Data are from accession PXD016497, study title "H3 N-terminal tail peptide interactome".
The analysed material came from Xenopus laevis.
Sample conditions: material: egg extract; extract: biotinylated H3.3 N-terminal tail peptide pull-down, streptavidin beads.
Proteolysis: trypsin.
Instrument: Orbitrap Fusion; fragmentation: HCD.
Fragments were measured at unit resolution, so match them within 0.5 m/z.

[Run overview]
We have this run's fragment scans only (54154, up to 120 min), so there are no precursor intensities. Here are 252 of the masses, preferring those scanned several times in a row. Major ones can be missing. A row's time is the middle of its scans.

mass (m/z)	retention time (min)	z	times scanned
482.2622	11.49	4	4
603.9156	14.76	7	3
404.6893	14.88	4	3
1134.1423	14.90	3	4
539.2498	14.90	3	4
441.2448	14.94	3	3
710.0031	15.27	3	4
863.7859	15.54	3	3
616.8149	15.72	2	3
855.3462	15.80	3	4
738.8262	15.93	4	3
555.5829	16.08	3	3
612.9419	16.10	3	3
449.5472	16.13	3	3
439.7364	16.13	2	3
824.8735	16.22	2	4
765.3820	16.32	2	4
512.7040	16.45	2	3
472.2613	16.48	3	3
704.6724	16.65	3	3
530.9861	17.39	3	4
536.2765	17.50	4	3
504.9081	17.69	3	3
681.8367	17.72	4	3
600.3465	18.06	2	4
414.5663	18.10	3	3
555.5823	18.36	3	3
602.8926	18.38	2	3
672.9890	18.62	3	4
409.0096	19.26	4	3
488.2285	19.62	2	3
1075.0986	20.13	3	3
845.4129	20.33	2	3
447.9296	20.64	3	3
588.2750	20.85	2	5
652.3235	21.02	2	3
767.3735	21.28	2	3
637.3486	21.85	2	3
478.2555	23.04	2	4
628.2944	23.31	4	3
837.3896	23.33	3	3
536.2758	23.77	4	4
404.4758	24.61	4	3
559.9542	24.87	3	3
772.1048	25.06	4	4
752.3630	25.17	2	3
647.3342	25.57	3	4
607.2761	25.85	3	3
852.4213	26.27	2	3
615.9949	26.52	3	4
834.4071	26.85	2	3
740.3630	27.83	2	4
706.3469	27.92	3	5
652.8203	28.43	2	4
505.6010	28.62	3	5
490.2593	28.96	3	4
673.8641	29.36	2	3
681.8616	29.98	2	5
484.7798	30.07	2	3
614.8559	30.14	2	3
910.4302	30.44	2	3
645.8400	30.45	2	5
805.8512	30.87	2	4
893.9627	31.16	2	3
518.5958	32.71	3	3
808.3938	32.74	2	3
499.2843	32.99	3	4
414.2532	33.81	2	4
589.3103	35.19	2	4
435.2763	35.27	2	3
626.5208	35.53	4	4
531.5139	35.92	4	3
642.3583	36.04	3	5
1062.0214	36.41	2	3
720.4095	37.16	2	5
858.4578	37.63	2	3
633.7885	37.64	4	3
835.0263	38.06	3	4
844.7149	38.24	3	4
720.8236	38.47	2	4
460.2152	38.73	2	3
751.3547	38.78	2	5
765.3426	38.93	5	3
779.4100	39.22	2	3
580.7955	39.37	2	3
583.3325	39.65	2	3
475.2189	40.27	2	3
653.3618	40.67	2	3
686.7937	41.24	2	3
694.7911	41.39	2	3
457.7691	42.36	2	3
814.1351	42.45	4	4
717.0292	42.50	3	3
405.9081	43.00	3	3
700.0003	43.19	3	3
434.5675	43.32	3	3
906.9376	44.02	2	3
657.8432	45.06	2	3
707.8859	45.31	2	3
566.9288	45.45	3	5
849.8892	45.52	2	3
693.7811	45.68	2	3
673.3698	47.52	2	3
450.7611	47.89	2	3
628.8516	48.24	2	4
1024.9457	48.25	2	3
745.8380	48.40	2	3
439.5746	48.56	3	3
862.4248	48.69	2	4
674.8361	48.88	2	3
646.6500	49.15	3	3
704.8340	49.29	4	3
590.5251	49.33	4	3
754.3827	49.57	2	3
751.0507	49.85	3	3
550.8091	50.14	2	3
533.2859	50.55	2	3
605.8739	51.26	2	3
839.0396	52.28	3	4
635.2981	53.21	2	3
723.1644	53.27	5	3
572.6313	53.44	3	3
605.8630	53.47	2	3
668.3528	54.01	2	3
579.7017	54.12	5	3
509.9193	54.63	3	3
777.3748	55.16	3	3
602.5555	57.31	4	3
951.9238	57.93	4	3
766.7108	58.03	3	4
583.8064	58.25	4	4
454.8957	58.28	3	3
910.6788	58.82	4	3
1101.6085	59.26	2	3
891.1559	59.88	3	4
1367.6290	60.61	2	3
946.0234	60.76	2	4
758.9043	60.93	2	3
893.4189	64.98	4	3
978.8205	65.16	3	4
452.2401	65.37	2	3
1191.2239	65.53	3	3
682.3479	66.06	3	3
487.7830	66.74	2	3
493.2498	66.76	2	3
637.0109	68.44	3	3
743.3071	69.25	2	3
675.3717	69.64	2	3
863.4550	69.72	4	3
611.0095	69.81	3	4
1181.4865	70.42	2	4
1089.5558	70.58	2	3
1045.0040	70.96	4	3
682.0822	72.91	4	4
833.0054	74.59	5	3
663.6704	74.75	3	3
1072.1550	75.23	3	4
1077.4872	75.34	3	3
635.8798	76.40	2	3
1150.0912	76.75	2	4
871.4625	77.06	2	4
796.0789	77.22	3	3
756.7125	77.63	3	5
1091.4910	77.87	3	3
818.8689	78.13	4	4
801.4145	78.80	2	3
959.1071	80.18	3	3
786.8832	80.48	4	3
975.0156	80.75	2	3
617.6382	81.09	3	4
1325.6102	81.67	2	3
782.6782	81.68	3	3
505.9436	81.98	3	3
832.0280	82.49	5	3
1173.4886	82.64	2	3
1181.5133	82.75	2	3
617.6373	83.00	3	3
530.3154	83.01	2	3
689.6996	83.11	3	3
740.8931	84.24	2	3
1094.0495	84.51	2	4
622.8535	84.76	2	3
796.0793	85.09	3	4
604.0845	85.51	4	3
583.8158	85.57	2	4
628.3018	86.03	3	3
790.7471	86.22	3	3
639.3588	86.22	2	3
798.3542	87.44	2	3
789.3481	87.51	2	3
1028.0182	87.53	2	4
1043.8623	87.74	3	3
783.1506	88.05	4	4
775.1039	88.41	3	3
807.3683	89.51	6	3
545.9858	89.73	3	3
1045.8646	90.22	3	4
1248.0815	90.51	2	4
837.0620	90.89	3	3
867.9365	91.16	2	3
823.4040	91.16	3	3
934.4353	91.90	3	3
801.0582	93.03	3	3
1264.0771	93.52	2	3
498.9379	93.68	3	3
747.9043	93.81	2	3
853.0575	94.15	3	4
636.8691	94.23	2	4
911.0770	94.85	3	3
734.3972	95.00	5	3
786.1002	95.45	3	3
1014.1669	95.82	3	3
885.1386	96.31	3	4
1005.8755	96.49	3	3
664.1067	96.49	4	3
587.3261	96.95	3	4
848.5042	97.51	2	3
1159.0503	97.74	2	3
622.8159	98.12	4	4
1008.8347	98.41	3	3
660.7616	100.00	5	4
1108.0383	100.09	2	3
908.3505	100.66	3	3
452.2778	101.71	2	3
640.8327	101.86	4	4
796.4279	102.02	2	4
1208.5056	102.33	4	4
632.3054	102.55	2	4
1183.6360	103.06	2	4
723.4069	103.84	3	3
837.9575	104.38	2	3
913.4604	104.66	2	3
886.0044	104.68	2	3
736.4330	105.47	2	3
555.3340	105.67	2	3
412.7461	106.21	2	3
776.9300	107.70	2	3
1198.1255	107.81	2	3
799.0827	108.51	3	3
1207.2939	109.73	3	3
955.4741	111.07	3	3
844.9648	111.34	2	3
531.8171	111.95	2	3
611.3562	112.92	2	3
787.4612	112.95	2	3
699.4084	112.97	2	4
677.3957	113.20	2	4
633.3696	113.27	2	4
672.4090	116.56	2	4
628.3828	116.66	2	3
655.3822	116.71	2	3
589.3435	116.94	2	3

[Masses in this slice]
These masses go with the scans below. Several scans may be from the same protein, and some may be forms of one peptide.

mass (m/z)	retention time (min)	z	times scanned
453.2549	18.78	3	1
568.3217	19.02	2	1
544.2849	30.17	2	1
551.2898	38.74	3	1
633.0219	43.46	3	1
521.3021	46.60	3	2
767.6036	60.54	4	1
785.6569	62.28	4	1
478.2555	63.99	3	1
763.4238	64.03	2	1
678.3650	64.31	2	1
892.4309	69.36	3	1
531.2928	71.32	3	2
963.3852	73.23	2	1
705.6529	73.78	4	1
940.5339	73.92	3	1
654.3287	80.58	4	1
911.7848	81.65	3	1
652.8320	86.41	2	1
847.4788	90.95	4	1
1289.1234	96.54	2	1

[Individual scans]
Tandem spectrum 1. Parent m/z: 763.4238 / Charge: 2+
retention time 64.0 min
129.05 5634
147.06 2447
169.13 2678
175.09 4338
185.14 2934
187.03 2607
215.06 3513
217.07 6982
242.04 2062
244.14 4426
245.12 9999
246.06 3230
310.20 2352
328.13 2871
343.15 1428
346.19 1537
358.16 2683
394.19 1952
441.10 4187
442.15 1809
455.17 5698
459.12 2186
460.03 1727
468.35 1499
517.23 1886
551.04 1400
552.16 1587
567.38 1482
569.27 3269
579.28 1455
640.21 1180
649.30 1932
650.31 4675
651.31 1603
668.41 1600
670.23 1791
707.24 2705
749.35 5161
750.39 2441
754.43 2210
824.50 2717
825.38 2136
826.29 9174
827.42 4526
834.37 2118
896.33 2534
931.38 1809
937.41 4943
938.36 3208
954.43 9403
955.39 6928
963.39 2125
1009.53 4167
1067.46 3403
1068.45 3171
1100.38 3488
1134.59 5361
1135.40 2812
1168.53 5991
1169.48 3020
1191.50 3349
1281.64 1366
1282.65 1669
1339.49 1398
First choice: LMITIQGTVNPNPK (prob. 99%)
Peak identities: [(147.06, "y1"), (244.14, "y2"), (455.17, "y4"), (569.27, "y5"), (668.41, "y6"), (826.29, "y8"), (954.43, "y9"), (1067.46, "y10"), (1168.53, "y11"), (1281.64, "y12"), (245.12, "b2"), (459.12, "b4"), (1282.65, "b12"), (129.05, "y1-H2O"), (552.16, "y5-NH3"), (650.31, "y6-H2O"), (441.10, "b4-H2O"), (217.07, "a2"), (358.16, "y3 or b3"), (754.43, "parent-H2O^2+"), (827.42, "y8 M+1"), (955.39, "y9 M+1"), (1169.48, "y11 M+1")]

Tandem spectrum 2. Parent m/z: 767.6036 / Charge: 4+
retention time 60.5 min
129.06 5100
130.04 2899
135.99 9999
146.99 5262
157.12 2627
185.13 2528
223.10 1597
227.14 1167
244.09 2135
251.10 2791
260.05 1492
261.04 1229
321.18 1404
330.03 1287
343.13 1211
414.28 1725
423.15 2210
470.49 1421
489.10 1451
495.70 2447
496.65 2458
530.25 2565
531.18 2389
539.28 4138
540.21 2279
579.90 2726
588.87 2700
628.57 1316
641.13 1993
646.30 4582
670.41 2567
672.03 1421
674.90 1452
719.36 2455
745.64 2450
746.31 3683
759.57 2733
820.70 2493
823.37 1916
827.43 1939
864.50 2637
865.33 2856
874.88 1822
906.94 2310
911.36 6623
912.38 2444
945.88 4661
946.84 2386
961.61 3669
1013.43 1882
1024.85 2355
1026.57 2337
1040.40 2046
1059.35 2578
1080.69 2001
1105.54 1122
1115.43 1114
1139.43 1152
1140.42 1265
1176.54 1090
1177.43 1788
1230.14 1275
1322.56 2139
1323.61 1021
First choice: SPYHRGEYSVYSTFQSHEPEFDYLK with an M+1 precursor (prob. 99%)
Peak identities: [(146.99, "y1"), (260.05, "y2"), (423.15, "y3"), (343.13, "y5^2+"), (911.36, "y7"), (1040.40, "y8"), (1177.43, "y9"), (820.70, "y13^2+"), (864.50, "y14^2+"), (961.61, "y23^3+"), (185.13, "b2"), (641.13, "b5"), (321.18, "b5^2+"), (827.43, "b7"), (414.28, "b7^2+"), (495.70, "b8^2+"), (539.28, "b9^2+"), (1176.54, "b10"), (588.87, "b10^2+"), (719.36, "b18^3+"), (129.06, "y1-H2O"), (330.03, "b3-H2O"), (1059.35, "b9-H2O"), (157.12, "a2"), (945.88, "y15^2+ or b16^2+"), (1322.56, "b22^2+ or b11-NH3"), (135.99, "immonium Y"), (912.38, "y7 M+1")]

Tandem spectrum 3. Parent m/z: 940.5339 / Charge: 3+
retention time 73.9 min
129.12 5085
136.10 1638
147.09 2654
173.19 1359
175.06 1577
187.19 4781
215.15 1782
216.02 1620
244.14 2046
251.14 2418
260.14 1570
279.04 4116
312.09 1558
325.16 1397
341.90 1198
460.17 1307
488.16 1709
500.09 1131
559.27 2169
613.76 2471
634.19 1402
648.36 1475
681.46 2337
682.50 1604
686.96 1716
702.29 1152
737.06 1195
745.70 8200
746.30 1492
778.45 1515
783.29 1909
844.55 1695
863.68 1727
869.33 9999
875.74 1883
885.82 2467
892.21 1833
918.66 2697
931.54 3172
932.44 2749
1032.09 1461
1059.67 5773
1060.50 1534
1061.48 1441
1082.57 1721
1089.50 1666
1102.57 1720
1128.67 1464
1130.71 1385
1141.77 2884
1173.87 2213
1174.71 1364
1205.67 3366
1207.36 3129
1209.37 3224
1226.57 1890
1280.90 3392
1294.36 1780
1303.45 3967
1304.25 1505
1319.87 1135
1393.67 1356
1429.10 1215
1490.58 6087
First choice: TLPVKYPLKEVIVIHQDSEALADIK (prob. 90%)
Peak identities: [(147.09, "y1"), (260.14, "y2"), (559.27, "y5"), (1089.50, "y10"), (1226.57, "y11"), (613.76, "y11^2+"), (1059.67, "y19^2+"), (1205.67, "y21^2+"), (1303.45, "y23^2+"), (869.33, "y23^3+"), (215.15, "b2"), (312.09, "b3"), (702.29, "b6"), (1280.90, "b23^2+"), (892.21, "b24^3+"), (129.12, "y1-H2O"), (1294.36, "y23-H2O^2+"), (187.19, "a2"), (136.10, "immonium Y")]

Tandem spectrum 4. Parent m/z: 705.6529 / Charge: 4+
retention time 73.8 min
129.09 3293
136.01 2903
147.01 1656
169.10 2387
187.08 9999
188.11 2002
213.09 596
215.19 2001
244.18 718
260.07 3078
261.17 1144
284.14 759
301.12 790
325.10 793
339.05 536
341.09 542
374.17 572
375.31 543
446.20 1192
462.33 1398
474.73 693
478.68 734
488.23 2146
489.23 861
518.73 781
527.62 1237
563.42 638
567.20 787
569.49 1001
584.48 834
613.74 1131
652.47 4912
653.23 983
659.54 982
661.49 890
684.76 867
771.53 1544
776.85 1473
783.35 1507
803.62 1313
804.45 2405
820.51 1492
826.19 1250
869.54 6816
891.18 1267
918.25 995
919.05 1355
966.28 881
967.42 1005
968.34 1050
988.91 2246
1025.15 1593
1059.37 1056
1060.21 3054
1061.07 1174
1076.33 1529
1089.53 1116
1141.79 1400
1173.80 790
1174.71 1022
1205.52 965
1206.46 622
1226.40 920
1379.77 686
Same neutral mass as scan 3, at another charge and at about the same time. The peaks in common include scan 3's y1, y2, y10, y11, y11^2+, y19^2+, y21^2+ and y23^3+.
First choice: TLPVKYPLKEVIVIHQDSEALADIK (prob. 90%)
Peak identities: [(147.01, "y1"), (260.07, "y2"), (446.20, "y4"), (1089.53, "y10"), (1226.40, "y11"), (613.74, "y11^2+"), (776.85, "y14^2+"), (826.19, "y15^2+"), (1059.37, "y19^2+"), (1205.52, "y21^2+"), (869.54, "y23^3+"), (215.19, "b2"), (129.09, "y1-H2O"), (661.49, "y12-H2O^2+"), (187.08, "a2"), (284.14, "a3"), (136.01, "immonium Y")]

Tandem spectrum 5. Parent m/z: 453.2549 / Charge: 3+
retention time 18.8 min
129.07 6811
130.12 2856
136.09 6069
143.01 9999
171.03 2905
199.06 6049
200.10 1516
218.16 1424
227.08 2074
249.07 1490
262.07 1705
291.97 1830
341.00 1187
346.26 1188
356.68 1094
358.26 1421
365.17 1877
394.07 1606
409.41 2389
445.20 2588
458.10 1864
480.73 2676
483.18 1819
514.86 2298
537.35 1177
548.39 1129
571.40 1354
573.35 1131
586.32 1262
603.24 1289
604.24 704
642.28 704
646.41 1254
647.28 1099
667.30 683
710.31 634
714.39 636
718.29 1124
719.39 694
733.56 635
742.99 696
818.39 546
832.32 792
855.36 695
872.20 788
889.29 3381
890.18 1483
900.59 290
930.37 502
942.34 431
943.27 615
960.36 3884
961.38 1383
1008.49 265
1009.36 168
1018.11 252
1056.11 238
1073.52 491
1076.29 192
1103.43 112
First choice: GILIAGNDEQKAK with an M+1 precursor (prob. 99%)
Peak identities: [(218.16, "y2"), (346.26, "y3"), (603.24, "y5"), (718.29, "y6"), (832.32, "y7"), (889.29, "y8"), (445.20, "y8^2+"), (960.36, "y9"), (480.73, "y9^2+"), (1073.52, "y10"), (537.35, "y10^2+"), (171.03, "b2"), (199.06, "b4^2+"), (129.07, "y1-H2O"), (586.32, "y5-NH3"), (942.34, "y9-H2O"), (943.27, "y9-NH3"), (143.01, "a2"), (890.18, "y8 M+1"), (961.38, "y9 M+1")]

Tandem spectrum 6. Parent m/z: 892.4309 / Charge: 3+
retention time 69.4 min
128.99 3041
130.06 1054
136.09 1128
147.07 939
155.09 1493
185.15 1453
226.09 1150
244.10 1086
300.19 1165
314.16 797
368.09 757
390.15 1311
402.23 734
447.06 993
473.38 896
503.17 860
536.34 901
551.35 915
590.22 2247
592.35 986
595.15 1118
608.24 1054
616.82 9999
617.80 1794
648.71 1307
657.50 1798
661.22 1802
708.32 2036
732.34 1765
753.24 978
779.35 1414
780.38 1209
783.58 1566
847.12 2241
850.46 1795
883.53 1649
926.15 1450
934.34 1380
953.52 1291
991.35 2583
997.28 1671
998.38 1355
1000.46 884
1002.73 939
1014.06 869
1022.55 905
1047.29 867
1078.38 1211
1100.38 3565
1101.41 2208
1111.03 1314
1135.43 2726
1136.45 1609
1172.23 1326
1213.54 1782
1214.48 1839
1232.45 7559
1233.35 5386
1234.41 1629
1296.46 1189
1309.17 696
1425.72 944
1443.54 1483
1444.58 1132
First choice: LASGEHIAAFCLTEPGSGSDAASIQSR (prob. 99%)
Peak identities: [(503.17, "y4"), (590.22, "y5"), (661.22, "y6"), (732.34, "y7"), (934.34, "y9"), (991.35, "y10"), (1078.38, "y11"), (1135.43, "y12"), (1232.45, "y13"), (616.82, "y13^2+"), (185.15, "b2"), (595.15, "b6"), (708.32, "b7"), (850.46, "b9"), (997.28, "b10"), (1100.38, "b11"), (1213.54, "b12"), (1443.54, "b14"), (1214.48, "y13-H2O"), (648.71, "b13-H2O^2+"), (244.10, "a3 or y2-H2O"), (390.15, "y3 or b8^2+"), (779.35, "b8 or y16-H2O^2+"), (998.38, "b10 M+1"), (1101.41, "b11 M+1"), (1136.45, "y12 M+1"), (1233.35, "y13 M+1"), (1444.58, "b14 M+1")]

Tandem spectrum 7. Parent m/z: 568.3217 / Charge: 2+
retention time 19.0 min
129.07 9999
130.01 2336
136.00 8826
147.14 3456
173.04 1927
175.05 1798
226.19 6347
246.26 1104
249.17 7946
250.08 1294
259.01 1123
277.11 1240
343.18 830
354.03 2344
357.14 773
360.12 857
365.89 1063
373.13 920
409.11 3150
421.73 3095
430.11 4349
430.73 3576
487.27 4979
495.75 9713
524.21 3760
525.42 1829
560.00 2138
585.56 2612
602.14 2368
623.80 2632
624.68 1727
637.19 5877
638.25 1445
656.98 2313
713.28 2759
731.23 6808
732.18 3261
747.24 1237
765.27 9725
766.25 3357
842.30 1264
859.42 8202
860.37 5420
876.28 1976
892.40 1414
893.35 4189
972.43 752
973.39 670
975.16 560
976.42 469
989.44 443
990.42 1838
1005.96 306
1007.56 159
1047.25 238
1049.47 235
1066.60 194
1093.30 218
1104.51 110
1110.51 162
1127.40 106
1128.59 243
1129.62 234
First choice: YIKEELNVK (prob. 95%)
Peak identities: [(147.14, "y1"), (246.26, "y2"), (360.12, "y3"), (602.14, "y5"), (731.23, "y6"), (859.42, "y7"), (430.11, "y7^2+"), (277.11, "b2"), (989.44, "b8"), (129.07, "y1-H2O"), (343.18, "y3-NH3"), (713.28, "y6-H2O"), (357.14, "y6-H2O^2+"), (842.30, "y7-NH3"), (259.01, "b2-H2O"), (249.17, "a2"), (732.18, "y6 M+1"), (860.37, "y7 M+1")]

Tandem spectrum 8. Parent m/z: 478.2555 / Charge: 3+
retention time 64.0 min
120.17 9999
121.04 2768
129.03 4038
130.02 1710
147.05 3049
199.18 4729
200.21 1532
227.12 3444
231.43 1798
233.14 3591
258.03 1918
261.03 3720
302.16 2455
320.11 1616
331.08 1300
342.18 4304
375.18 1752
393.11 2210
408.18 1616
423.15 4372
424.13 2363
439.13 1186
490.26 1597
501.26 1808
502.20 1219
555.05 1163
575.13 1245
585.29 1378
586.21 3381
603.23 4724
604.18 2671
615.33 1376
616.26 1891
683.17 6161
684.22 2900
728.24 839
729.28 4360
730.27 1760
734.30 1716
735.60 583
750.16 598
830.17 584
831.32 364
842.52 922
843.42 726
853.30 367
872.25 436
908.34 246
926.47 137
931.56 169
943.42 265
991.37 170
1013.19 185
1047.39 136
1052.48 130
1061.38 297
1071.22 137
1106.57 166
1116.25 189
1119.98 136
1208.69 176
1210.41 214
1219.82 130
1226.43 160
First choice: KYTPLFPYFEK (prob. 99%)
Peak identities: [(147.05, "y1"), (423.15, "y3"), (586.21, "y4"), (683.17, "y5"), (342.18, "y5^2+"), (943.42, "y7"), (393.11, "b3"), (490.26, "b4"), (603.23, "b5"), (302.16, "b5^2+"), (129.03, "y1-H2O"), (258.03, "y2-H2O"), (375.18, "b3-H2O"), (585.29, "b5-H2O"), (120.17, "immonium F"), (684.22, "y5 M+1")]

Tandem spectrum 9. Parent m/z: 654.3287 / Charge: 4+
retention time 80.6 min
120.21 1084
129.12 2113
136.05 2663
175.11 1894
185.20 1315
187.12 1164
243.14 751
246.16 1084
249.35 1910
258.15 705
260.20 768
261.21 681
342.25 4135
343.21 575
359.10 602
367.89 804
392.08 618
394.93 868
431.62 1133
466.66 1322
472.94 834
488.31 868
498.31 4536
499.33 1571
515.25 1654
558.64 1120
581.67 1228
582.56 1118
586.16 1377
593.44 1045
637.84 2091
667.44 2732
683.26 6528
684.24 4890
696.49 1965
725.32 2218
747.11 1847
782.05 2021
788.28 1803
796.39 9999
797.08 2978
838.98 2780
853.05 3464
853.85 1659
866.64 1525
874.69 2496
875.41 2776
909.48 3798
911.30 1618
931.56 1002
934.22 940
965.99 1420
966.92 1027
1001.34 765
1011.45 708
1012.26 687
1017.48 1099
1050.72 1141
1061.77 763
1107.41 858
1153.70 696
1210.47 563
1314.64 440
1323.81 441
First choice: unassigned

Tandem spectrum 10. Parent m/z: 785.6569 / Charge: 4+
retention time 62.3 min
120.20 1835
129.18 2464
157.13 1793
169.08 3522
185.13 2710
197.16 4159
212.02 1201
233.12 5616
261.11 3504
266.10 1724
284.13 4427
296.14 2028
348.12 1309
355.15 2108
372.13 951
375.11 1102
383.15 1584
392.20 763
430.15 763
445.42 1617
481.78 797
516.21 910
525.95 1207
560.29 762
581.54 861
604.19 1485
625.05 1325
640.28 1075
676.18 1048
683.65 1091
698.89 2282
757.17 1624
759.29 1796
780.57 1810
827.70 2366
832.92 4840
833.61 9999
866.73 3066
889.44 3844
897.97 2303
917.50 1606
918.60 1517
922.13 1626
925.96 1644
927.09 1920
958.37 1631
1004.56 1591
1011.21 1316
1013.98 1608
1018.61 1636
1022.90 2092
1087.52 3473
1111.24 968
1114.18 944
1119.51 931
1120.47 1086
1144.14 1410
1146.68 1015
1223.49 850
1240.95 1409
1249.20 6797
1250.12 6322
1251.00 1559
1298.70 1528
First choice: FLSPVVPNYDNVHPNYHKEPYLQQLK (prob. 99%)
Peak identities: [(516.21, "y4"), (889.44, "y7"), (1018.61, "y8"), (1146.68, "y9"), (897.97, "y14^2+"), (1004.56, "y16^2+"), (1249.20, "y20^2+"), (1298.70, "y21^2+"), (261.11, "b2"), (348.12, "b3"), (129.18, "y1-H2O"), (233.12, "a2"), (445.42, "y7^2+ or b4"), (120.20, "immonium F")]

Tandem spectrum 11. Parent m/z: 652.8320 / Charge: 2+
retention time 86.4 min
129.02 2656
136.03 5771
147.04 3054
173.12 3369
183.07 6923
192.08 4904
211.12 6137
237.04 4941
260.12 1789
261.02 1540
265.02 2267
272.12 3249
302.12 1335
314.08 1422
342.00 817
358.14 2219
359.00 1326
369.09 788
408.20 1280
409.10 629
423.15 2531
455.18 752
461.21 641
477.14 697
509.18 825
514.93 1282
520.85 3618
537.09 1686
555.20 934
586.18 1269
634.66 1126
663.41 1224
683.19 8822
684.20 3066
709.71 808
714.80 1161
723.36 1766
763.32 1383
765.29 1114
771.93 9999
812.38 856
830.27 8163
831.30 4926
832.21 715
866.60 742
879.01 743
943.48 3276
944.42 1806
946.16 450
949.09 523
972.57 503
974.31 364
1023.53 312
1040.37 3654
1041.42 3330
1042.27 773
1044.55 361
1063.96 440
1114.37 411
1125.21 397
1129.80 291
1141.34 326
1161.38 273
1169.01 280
Against scan 8, this peptide measures about 128.10 Da lighter. Recurring here: scan 8's y1, y3, y4, y5, y5^2+ and y7. Moved by the same mass: scan 8's b3 to 265.02 (b2 here).
First choice: YTPLFPYFEK (prob. 99%)
Peak identities: [(147.04, "y1"), (423.15, "y3"), (586.18, "y4"), (683.19, "y5"), (342.00, "y5^2+"), (830.27, "y6"), (943.48, "y7"), (1040.37, "y8"), (520.85, "y8^2+"), (265.02, "b2"), (129.02, "y1-H2O"), (812.38, "y6-H2O"), (1023.53, "y8-NH3"), (237.04, "a2"), (684.20, "y5 M+1"), (831.30, "y6 M+1"), (944.42, "y7 M+1")]

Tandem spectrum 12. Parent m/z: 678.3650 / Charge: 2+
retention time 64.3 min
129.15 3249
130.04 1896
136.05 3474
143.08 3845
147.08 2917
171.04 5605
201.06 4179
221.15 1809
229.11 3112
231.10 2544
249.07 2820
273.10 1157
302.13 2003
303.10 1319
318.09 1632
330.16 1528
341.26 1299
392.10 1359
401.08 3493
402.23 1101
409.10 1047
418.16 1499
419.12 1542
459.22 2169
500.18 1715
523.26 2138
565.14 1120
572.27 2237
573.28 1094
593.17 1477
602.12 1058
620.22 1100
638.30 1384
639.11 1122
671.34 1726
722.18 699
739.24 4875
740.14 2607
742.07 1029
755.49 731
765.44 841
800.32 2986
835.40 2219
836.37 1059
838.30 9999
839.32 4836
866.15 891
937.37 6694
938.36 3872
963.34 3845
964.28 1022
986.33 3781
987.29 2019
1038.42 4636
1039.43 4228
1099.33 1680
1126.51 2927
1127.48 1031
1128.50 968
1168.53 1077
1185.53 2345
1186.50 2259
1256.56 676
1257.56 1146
First choice: VAFTVVTDNYVK (prob. 99%)
Peak identities: [(147.08, "y1"), (409.10, "y3"), (523.26, "y4"), (638.30, "y5"), (739.24, "y6"), (838.30, "y7"), (937.37, "y8"), (1038.42, "y9"), (1185.53, "y10"), (593.17, "y10^2+"), (1256.56, "y11"), (171.04, "b2"), (318.09, "b3"), (419.12, "b4"), (392.10, "y3-NH3"), (620.22, "y5-H2O"), (722.18, "y6-NH3"), (1168.53, "y10-NH3"), (401.08, "b4-H2O"), (500.18, "b5-H2O"), (143.08, "a2"), (136.05, "immonium Y"), (402.23, "b4-H2O M+1"), (740.14, "y6 M+1"), (839.32, "y7 M+1"), (938.36, "y8 M+1")]

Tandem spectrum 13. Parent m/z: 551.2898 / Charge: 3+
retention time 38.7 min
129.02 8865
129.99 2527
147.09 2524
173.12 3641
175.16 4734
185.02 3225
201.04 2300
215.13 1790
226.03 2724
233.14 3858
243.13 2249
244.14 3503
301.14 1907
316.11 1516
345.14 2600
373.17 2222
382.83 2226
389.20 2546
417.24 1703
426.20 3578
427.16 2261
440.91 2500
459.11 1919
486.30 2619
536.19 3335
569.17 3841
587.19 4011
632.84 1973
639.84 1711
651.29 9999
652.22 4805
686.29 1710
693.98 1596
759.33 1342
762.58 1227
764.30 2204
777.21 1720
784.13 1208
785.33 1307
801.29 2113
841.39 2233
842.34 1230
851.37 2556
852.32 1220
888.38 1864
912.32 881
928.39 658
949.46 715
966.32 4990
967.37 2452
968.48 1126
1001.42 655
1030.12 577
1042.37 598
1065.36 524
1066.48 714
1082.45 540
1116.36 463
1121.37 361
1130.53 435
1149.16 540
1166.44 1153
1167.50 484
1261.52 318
First choice: KDEITVDSLDFNKK (prob. 99%)
Peak identities: [(147.09, "y1"), (389.20, "y3"), (536.19, "y4"), (651.29, "y5"), (764.30, "y6"), (382.83, "y6^2+"), (851.37, "y7"), (426.20, "y7^2+"), (966.32, "y8"), (1065.36, "y9"), (1166.44, "y10"), (762.58, "y13^2+"), (244.14, "b2"), (373.17, "b3"), (486.30, "b4"), (587.19, "b5"), (686.29, "b6"), (801.29, "b7"), (888.38, "b8"), (1001.42, "b9"), (1116.36, "b10"), (129.02, "y1-H2O"), (417.24, "y7-H2O^2+"), (949.46, "y8-NH3"), (1261.52, "y11-H2O"), (226.03, "b2-H2O"), (569.17, "b5-H2O"), (345.14, "a3"), (652.22, "y5 M+1"), (852.32, "y7 M+1"), (967.37, "y8 M+1"), (1167.50, "y10 M+1")]

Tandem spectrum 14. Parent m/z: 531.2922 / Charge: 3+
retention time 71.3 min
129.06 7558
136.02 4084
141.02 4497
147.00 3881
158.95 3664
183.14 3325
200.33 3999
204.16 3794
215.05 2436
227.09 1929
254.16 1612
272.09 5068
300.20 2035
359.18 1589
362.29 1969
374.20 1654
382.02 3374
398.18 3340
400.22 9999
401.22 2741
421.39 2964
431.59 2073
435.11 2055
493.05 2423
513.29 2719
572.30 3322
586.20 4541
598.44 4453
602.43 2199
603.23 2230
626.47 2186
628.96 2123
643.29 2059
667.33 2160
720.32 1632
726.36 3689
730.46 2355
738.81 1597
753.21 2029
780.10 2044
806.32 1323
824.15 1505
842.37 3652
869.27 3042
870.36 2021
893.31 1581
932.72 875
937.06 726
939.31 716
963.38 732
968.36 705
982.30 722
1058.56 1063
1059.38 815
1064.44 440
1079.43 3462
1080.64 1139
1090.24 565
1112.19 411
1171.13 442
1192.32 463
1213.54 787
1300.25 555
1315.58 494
First choice: IWPHGDYPLIPVGK (prob. 99%)
Peak identities: [(147.00, "y1"), (204.16, "y2"), (400.22, "y4"), (513.29, "y5"), (626.47, "y6"), (362.29, "y7^2+"), (1058.56, "y10"), (598.44, "y11^2+"), (431.59, "y12^3+"), (300.20, "b2"), (869.27, "b7"), (435.11, "b7^2+"), (1079.43, "b9"), (129.06, "y1-H2O"), (272.09, "a2"), (136.02, "immonium Y"), (158.95, "immonium W"), (401.22, "y4 M+1"), (870.36, "b7 M+1"), (1059.38, "y10 M+1")]

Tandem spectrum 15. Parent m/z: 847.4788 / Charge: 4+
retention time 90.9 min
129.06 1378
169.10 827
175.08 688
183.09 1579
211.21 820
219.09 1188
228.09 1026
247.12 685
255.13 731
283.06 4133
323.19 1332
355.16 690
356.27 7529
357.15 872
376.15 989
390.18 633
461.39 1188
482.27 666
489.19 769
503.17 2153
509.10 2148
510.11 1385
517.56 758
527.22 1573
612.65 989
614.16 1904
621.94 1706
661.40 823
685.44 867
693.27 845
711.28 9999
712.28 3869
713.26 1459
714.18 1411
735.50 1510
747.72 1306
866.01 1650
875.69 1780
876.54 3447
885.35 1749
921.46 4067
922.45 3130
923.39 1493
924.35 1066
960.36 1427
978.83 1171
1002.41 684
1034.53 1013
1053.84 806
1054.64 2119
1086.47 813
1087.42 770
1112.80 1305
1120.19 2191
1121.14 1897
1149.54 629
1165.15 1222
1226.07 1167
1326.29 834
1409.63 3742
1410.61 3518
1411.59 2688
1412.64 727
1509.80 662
First choice: AGVPGQPEPPKPSAPVQLKVPYDLPLPSGVVPR (prob. 99%)
Peak identities: [(175.08, "y1"), (527.22, "y5"), (614.16, "y6"), (711.28, "y7"), (356.27, "y7^2+"), (921.46, "y9"), (461.39, "y9^2+"), (1034.53, "y10"), (517.56, "y10^2+"), (1149.54, "y11"), (1409.63, "y13"), (1165.15, "y22^2+"), (1326.29, "y25^2+"), (1002.41, "y28^3+"), (1053.84, "y30^3+"), (129.06, "b2"), (228.09, "b3"), (621.94, "b13^2+"), (1509.80, "b16"), (255.13, "y2-NH3"), (693.27, "y7-H2O"), (482.27, "a6"), (875.69, "y16^2+ or b18^2+"), (712.28, "y7 M+1")]

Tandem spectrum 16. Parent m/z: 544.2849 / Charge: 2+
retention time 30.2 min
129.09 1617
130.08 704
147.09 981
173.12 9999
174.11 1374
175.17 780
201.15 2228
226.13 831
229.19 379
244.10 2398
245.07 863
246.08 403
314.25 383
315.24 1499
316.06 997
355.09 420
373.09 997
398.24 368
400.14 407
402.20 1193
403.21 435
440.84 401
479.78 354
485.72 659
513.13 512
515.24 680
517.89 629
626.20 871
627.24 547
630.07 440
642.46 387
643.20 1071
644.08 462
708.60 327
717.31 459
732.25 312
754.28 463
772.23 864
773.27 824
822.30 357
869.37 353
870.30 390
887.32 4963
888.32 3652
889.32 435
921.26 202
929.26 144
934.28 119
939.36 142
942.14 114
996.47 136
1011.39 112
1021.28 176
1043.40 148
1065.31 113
First choice: SLDEQLSAPK (prob. 99%)
Peak identities: [(147.09, "y1"), (244.10, "y2"), (315.24, "y3"), (402.20, "y4"), (515.24, "y5"), (643.20, "y6"), (772.23, "y7"), (887.32, "y8"), (201.15, "b2"), (316.06, "b3"), (129.09, "y1-H2O"), (226.13, "y2-H2O"), (626.20, "y6-NH3"), (754.28, "y7-H2O"), (869.37, "y8-H2O"), (870.30, "y8-NH3"), (173.12, "a2"), (403.21, "y4 M+1"), (644.08, "y6 M+1")]

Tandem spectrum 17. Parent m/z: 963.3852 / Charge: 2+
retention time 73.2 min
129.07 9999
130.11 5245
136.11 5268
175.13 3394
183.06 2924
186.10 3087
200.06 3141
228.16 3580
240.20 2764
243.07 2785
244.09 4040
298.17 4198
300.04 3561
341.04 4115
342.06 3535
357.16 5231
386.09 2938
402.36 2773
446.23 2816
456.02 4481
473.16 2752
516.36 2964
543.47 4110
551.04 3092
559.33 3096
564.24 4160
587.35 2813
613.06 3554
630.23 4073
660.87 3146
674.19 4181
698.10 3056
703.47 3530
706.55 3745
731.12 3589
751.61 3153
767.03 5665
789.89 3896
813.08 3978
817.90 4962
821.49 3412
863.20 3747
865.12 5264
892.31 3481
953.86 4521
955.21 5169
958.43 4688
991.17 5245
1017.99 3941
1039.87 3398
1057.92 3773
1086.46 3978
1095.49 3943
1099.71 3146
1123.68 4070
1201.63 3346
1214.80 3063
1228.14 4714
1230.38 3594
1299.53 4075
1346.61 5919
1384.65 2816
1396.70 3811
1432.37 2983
First choice: no confident match

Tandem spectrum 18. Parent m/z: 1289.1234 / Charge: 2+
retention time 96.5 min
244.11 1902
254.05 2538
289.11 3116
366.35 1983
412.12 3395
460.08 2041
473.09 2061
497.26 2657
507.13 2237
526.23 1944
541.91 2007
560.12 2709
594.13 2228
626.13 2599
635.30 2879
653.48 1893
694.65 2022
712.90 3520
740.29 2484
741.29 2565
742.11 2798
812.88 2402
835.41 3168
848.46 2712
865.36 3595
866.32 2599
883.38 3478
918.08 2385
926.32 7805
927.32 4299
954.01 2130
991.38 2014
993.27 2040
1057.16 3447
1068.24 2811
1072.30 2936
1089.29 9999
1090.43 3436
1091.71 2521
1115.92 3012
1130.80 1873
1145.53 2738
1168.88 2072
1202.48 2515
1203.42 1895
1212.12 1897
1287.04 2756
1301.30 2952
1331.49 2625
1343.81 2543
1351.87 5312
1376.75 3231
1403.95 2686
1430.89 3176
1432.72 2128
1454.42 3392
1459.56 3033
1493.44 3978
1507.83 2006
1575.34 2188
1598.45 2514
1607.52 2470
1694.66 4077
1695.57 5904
First choice: ASISNSPLISNYQLYWNSYNSR (prob. 90%)
Peak identities: [(626.13, "y5"), (740.29, "y6"), (926.32, "y7"), (1089.29, "y8"), (1202.48, "y9"), (1493.44, "y11"), (1607.52, "y12"), (1694.66, "y13"), (473.09, "b5"), (560.12, "b6"), (883.38, "b9"), (1072.30, "y8-NH3"), (254.05, "b3-H2O"), (865.36, "b9-H2O"), (244.11, "a3"), (927.32, "y7 M+1"), (1090.43, "y8 M+1"), (1203.42, "y9 M+1")]

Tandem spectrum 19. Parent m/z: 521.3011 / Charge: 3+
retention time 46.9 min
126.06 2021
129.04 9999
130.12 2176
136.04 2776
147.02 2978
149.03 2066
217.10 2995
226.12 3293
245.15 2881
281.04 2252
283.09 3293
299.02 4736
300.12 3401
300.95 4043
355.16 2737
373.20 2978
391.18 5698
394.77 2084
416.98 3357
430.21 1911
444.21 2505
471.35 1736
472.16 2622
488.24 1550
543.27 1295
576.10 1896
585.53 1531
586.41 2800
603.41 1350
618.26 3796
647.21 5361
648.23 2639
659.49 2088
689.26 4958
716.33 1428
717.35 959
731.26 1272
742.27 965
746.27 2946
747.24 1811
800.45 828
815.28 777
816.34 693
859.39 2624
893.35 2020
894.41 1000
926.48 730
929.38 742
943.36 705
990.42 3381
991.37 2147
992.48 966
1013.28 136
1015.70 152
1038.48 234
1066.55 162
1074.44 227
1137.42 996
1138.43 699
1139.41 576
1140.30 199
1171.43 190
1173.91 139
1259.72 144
First choice: KAPKFPFVAGQPFK (prob. 99%)
Peak identities: [(147.02, "y1"), (391.18, "y3"), (576.10, "y5"), (647.21, "y6"), (746.27, "y7"), (893.35, "y8"), (990.42, "y9"), (1137.42, "y10"), (149.03, "b3^2+"), (816.34, "b7"), (586.41, "b11^2+"), (129.04, "y1-H2O"), (648.23, "y6 M+1"), (747.24, "y7 M+1"), (894.41, "y8 M+1"), (991.37, "y9 M+1"), (1138.43, "y10 M+1")]

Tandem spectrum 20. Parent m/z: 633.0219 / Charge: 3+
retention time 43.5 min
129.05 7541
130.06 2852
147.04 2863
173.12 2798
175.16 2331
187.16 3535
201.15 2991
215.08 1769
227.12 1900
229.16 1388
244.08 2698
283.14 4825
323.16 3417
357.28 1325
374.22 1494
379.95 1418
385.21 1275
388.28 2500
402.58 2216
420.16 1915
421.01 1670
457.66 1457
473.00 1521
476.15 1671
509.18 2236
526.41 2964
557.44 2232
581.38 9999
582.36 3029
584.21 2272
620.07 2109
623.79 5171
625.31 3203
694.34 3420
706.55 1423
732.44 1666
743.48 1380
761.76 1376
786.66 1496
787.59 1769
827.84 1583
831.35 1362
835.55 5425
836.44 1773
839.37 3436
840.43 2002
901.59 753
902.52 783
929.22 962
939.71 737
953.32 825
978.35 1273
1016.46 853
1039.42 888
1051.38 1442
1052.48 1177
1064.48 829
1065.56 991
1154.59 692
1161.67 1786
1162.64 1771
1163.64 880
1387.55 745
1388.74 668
Compared with scan 15, the neutral mass is about 1489.84 Da lighter. The peaks in common include scan 15's b2. Shifted by that mass, divided by the ion's charge: scan 15's y22^2+ to 420.16 (y8^2+ here), y25^2+ to 581.38 (y11^2+ here), y30^3+ to 557.44 (y16^3+ here).
First choice: AGVPGQPEPPKPSAPVQLK (prob. 99%)
Peak identities: [(147.04, "y1"), (388.28, "y3"), (244.08, "y4^2+"), (584.21, "y5"), (839.37, "y8"), (420.16, "y8^2+"), (323.16, "y9^3+"), (1064.48, "y10"), (1161.67, "y11"), (581.38, "y11^2+"), (1387.55, "y13"), (694.34, "y13^2+"), (835.55, "y16^2+"), (557.44, "y16^3+"), (129.05, "b2"), (902.52, "a10"), (840.43, "y8 M+1"), (1388.74, "y13 M+1")]

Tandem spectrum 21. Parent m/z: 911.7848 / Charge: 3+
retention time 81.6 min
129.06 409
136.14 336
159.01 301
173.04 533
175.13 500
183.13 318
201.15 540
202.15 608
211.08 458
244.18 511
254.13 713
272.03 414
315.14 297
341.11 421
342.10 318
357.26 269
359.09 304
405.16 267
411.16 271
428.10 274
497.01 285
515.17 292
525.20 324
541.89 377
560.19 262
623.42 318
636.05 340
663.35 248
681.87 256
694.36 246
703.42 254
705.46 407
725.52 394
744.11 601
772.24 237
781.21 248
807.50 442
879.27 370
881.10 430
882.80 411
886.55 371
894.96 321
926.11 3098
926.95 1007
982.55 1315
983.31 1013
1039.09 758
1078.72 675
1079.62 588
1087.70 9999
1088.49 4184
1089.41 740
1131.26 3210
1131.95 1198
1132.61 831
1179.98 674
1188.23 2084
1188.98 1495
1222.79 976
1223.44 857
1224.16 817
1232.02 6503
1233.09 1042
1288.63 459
First choice: ASISNSPLISNYQLYWNSYNSRR (prob. 99%)
Peak identities: [(175.13, "y1"), (541.89, "y8^2+"), (623.42, "y9^2+"), (744.11, "y11^2+"), (926.11, "y14^2+"), (982.55, "y15^2+"), (1039.09, "y16^2+"), (1087.70, "y17^2+"), (1131.26, "y18^2+"), (1188.23, "y19^2+"), (1232.02, "y20^2+"), (272.03, "b3"), (359.09, "b4"), (560.19, "b6"), (1222.79, "y20-H2O^2+"), (1223.44, "y20-NH3^2+"), (254.13, "b3-H2O"), (341.11, "b4-H2O"), (244.18, "a3"), (136.14, "immonium Y")]

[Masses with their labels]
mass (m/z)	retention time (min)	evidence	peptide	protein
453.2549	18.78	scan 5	GILIAGNDEQKAK with an M+1 precursor	acad9.S
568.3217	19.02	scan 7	YIKEELNVK	iars1.S
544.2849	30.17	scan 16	SLDEQLSAPK	cnot1.S
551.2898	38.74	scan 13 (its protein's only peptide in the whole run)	KDEITVDSLDFNKK	Serine/threonine-protein phosphatase 2A 55 kDa regulatory subunit B (A0A974HTS7) (rests on one peptide)
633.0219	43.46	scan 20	AGVPGQPEPPKPSAPVQLK	lgals3.L
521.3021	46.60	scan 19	KAPKFPFVAGQPFK	lgals3.L
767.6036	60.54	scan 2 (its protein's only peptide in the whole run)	SPYHRGEYSVYSTFQSHEPEFDYLK with an M+1 precursor	Serine/threonine-protein phosphatase 2A 55 kDa regulatory subunit B (A0A974HTS7) (rests on one peptide)
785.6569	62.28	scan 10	FLSPVVPNYDNVHPNYHKEPYLQQLK	a variant or close relative of eif3l
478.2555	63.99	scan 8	KYTPLFPYFEK	iars1.S
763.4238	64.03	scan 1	LMITIQGTVNPNPK	lgals3.L
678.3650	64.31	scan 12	VAFTVVTDNYVK	iars1.S
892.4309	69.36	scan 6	LASGEHIAAFCLTEPGSGSDAASIQSR	acad9.S
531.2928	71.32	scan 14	IWPHGDYPLIPVGK	Catalase (A0A974HMY4)
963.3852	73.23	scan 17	not assigned	-
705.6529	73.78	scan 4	TLPVKYPLKEVIVIHQDSEALADIK	iars1.S
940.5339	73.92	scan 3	TLPVKYPLKEVIVIHQDSEALADIK	iars1.S
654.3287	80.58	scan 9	not assigned	-
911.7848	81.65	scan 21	ASISNSPLISNYQLYWNSYNSRR	ndrg2
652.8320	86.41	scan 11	YTPLFPYFEK	iars1.S
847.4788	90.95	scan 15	AGVPGQPEPPKPSAPVQLKVPYDLPLPSGVVPR	lgals3.L
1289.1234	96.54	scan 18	ASISNSPLISNYQLYWNSYNSR	ndrg2

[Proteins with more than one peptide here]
- Scans 1, 15, 19 and 20: 4 peptides of Galectin (lgals3.L, Q7ZSY1). These scans cover residues 108-154 and 197-210 of its 261 residues.
- Scans 2 and 13: 2 peptides of Serine/threonine-protein phosphatase 2A 55 kDa regulatory subunit B (XELAEV_18018679mg, A0A974HTS7). These scans cover residues 71-95 and 412-425 of its 454 residues.
- Scans 3, 4, 7, 8, 11 and 12: 5 peptides of Isoleucine--tRNA ligase, cytoplasmic (iars1.S, Q6P284). These scans cover residues 288-298, 303-314, 840-864 and 869-877 of its 1259 residues.
- Scans 5 and 6: 2 peptides of Complex I assembly factor ACAD9, mitochondrial (acad9.S, Q6DDF2). These scans cover residues 153-165 and 170-196 of its 622 residues.
- Scans 18 and 21: 2 peptides of Protein NDRG2 (ndrg2, Q7ZY73). These scans cover residues 215-237 of its 360 residues.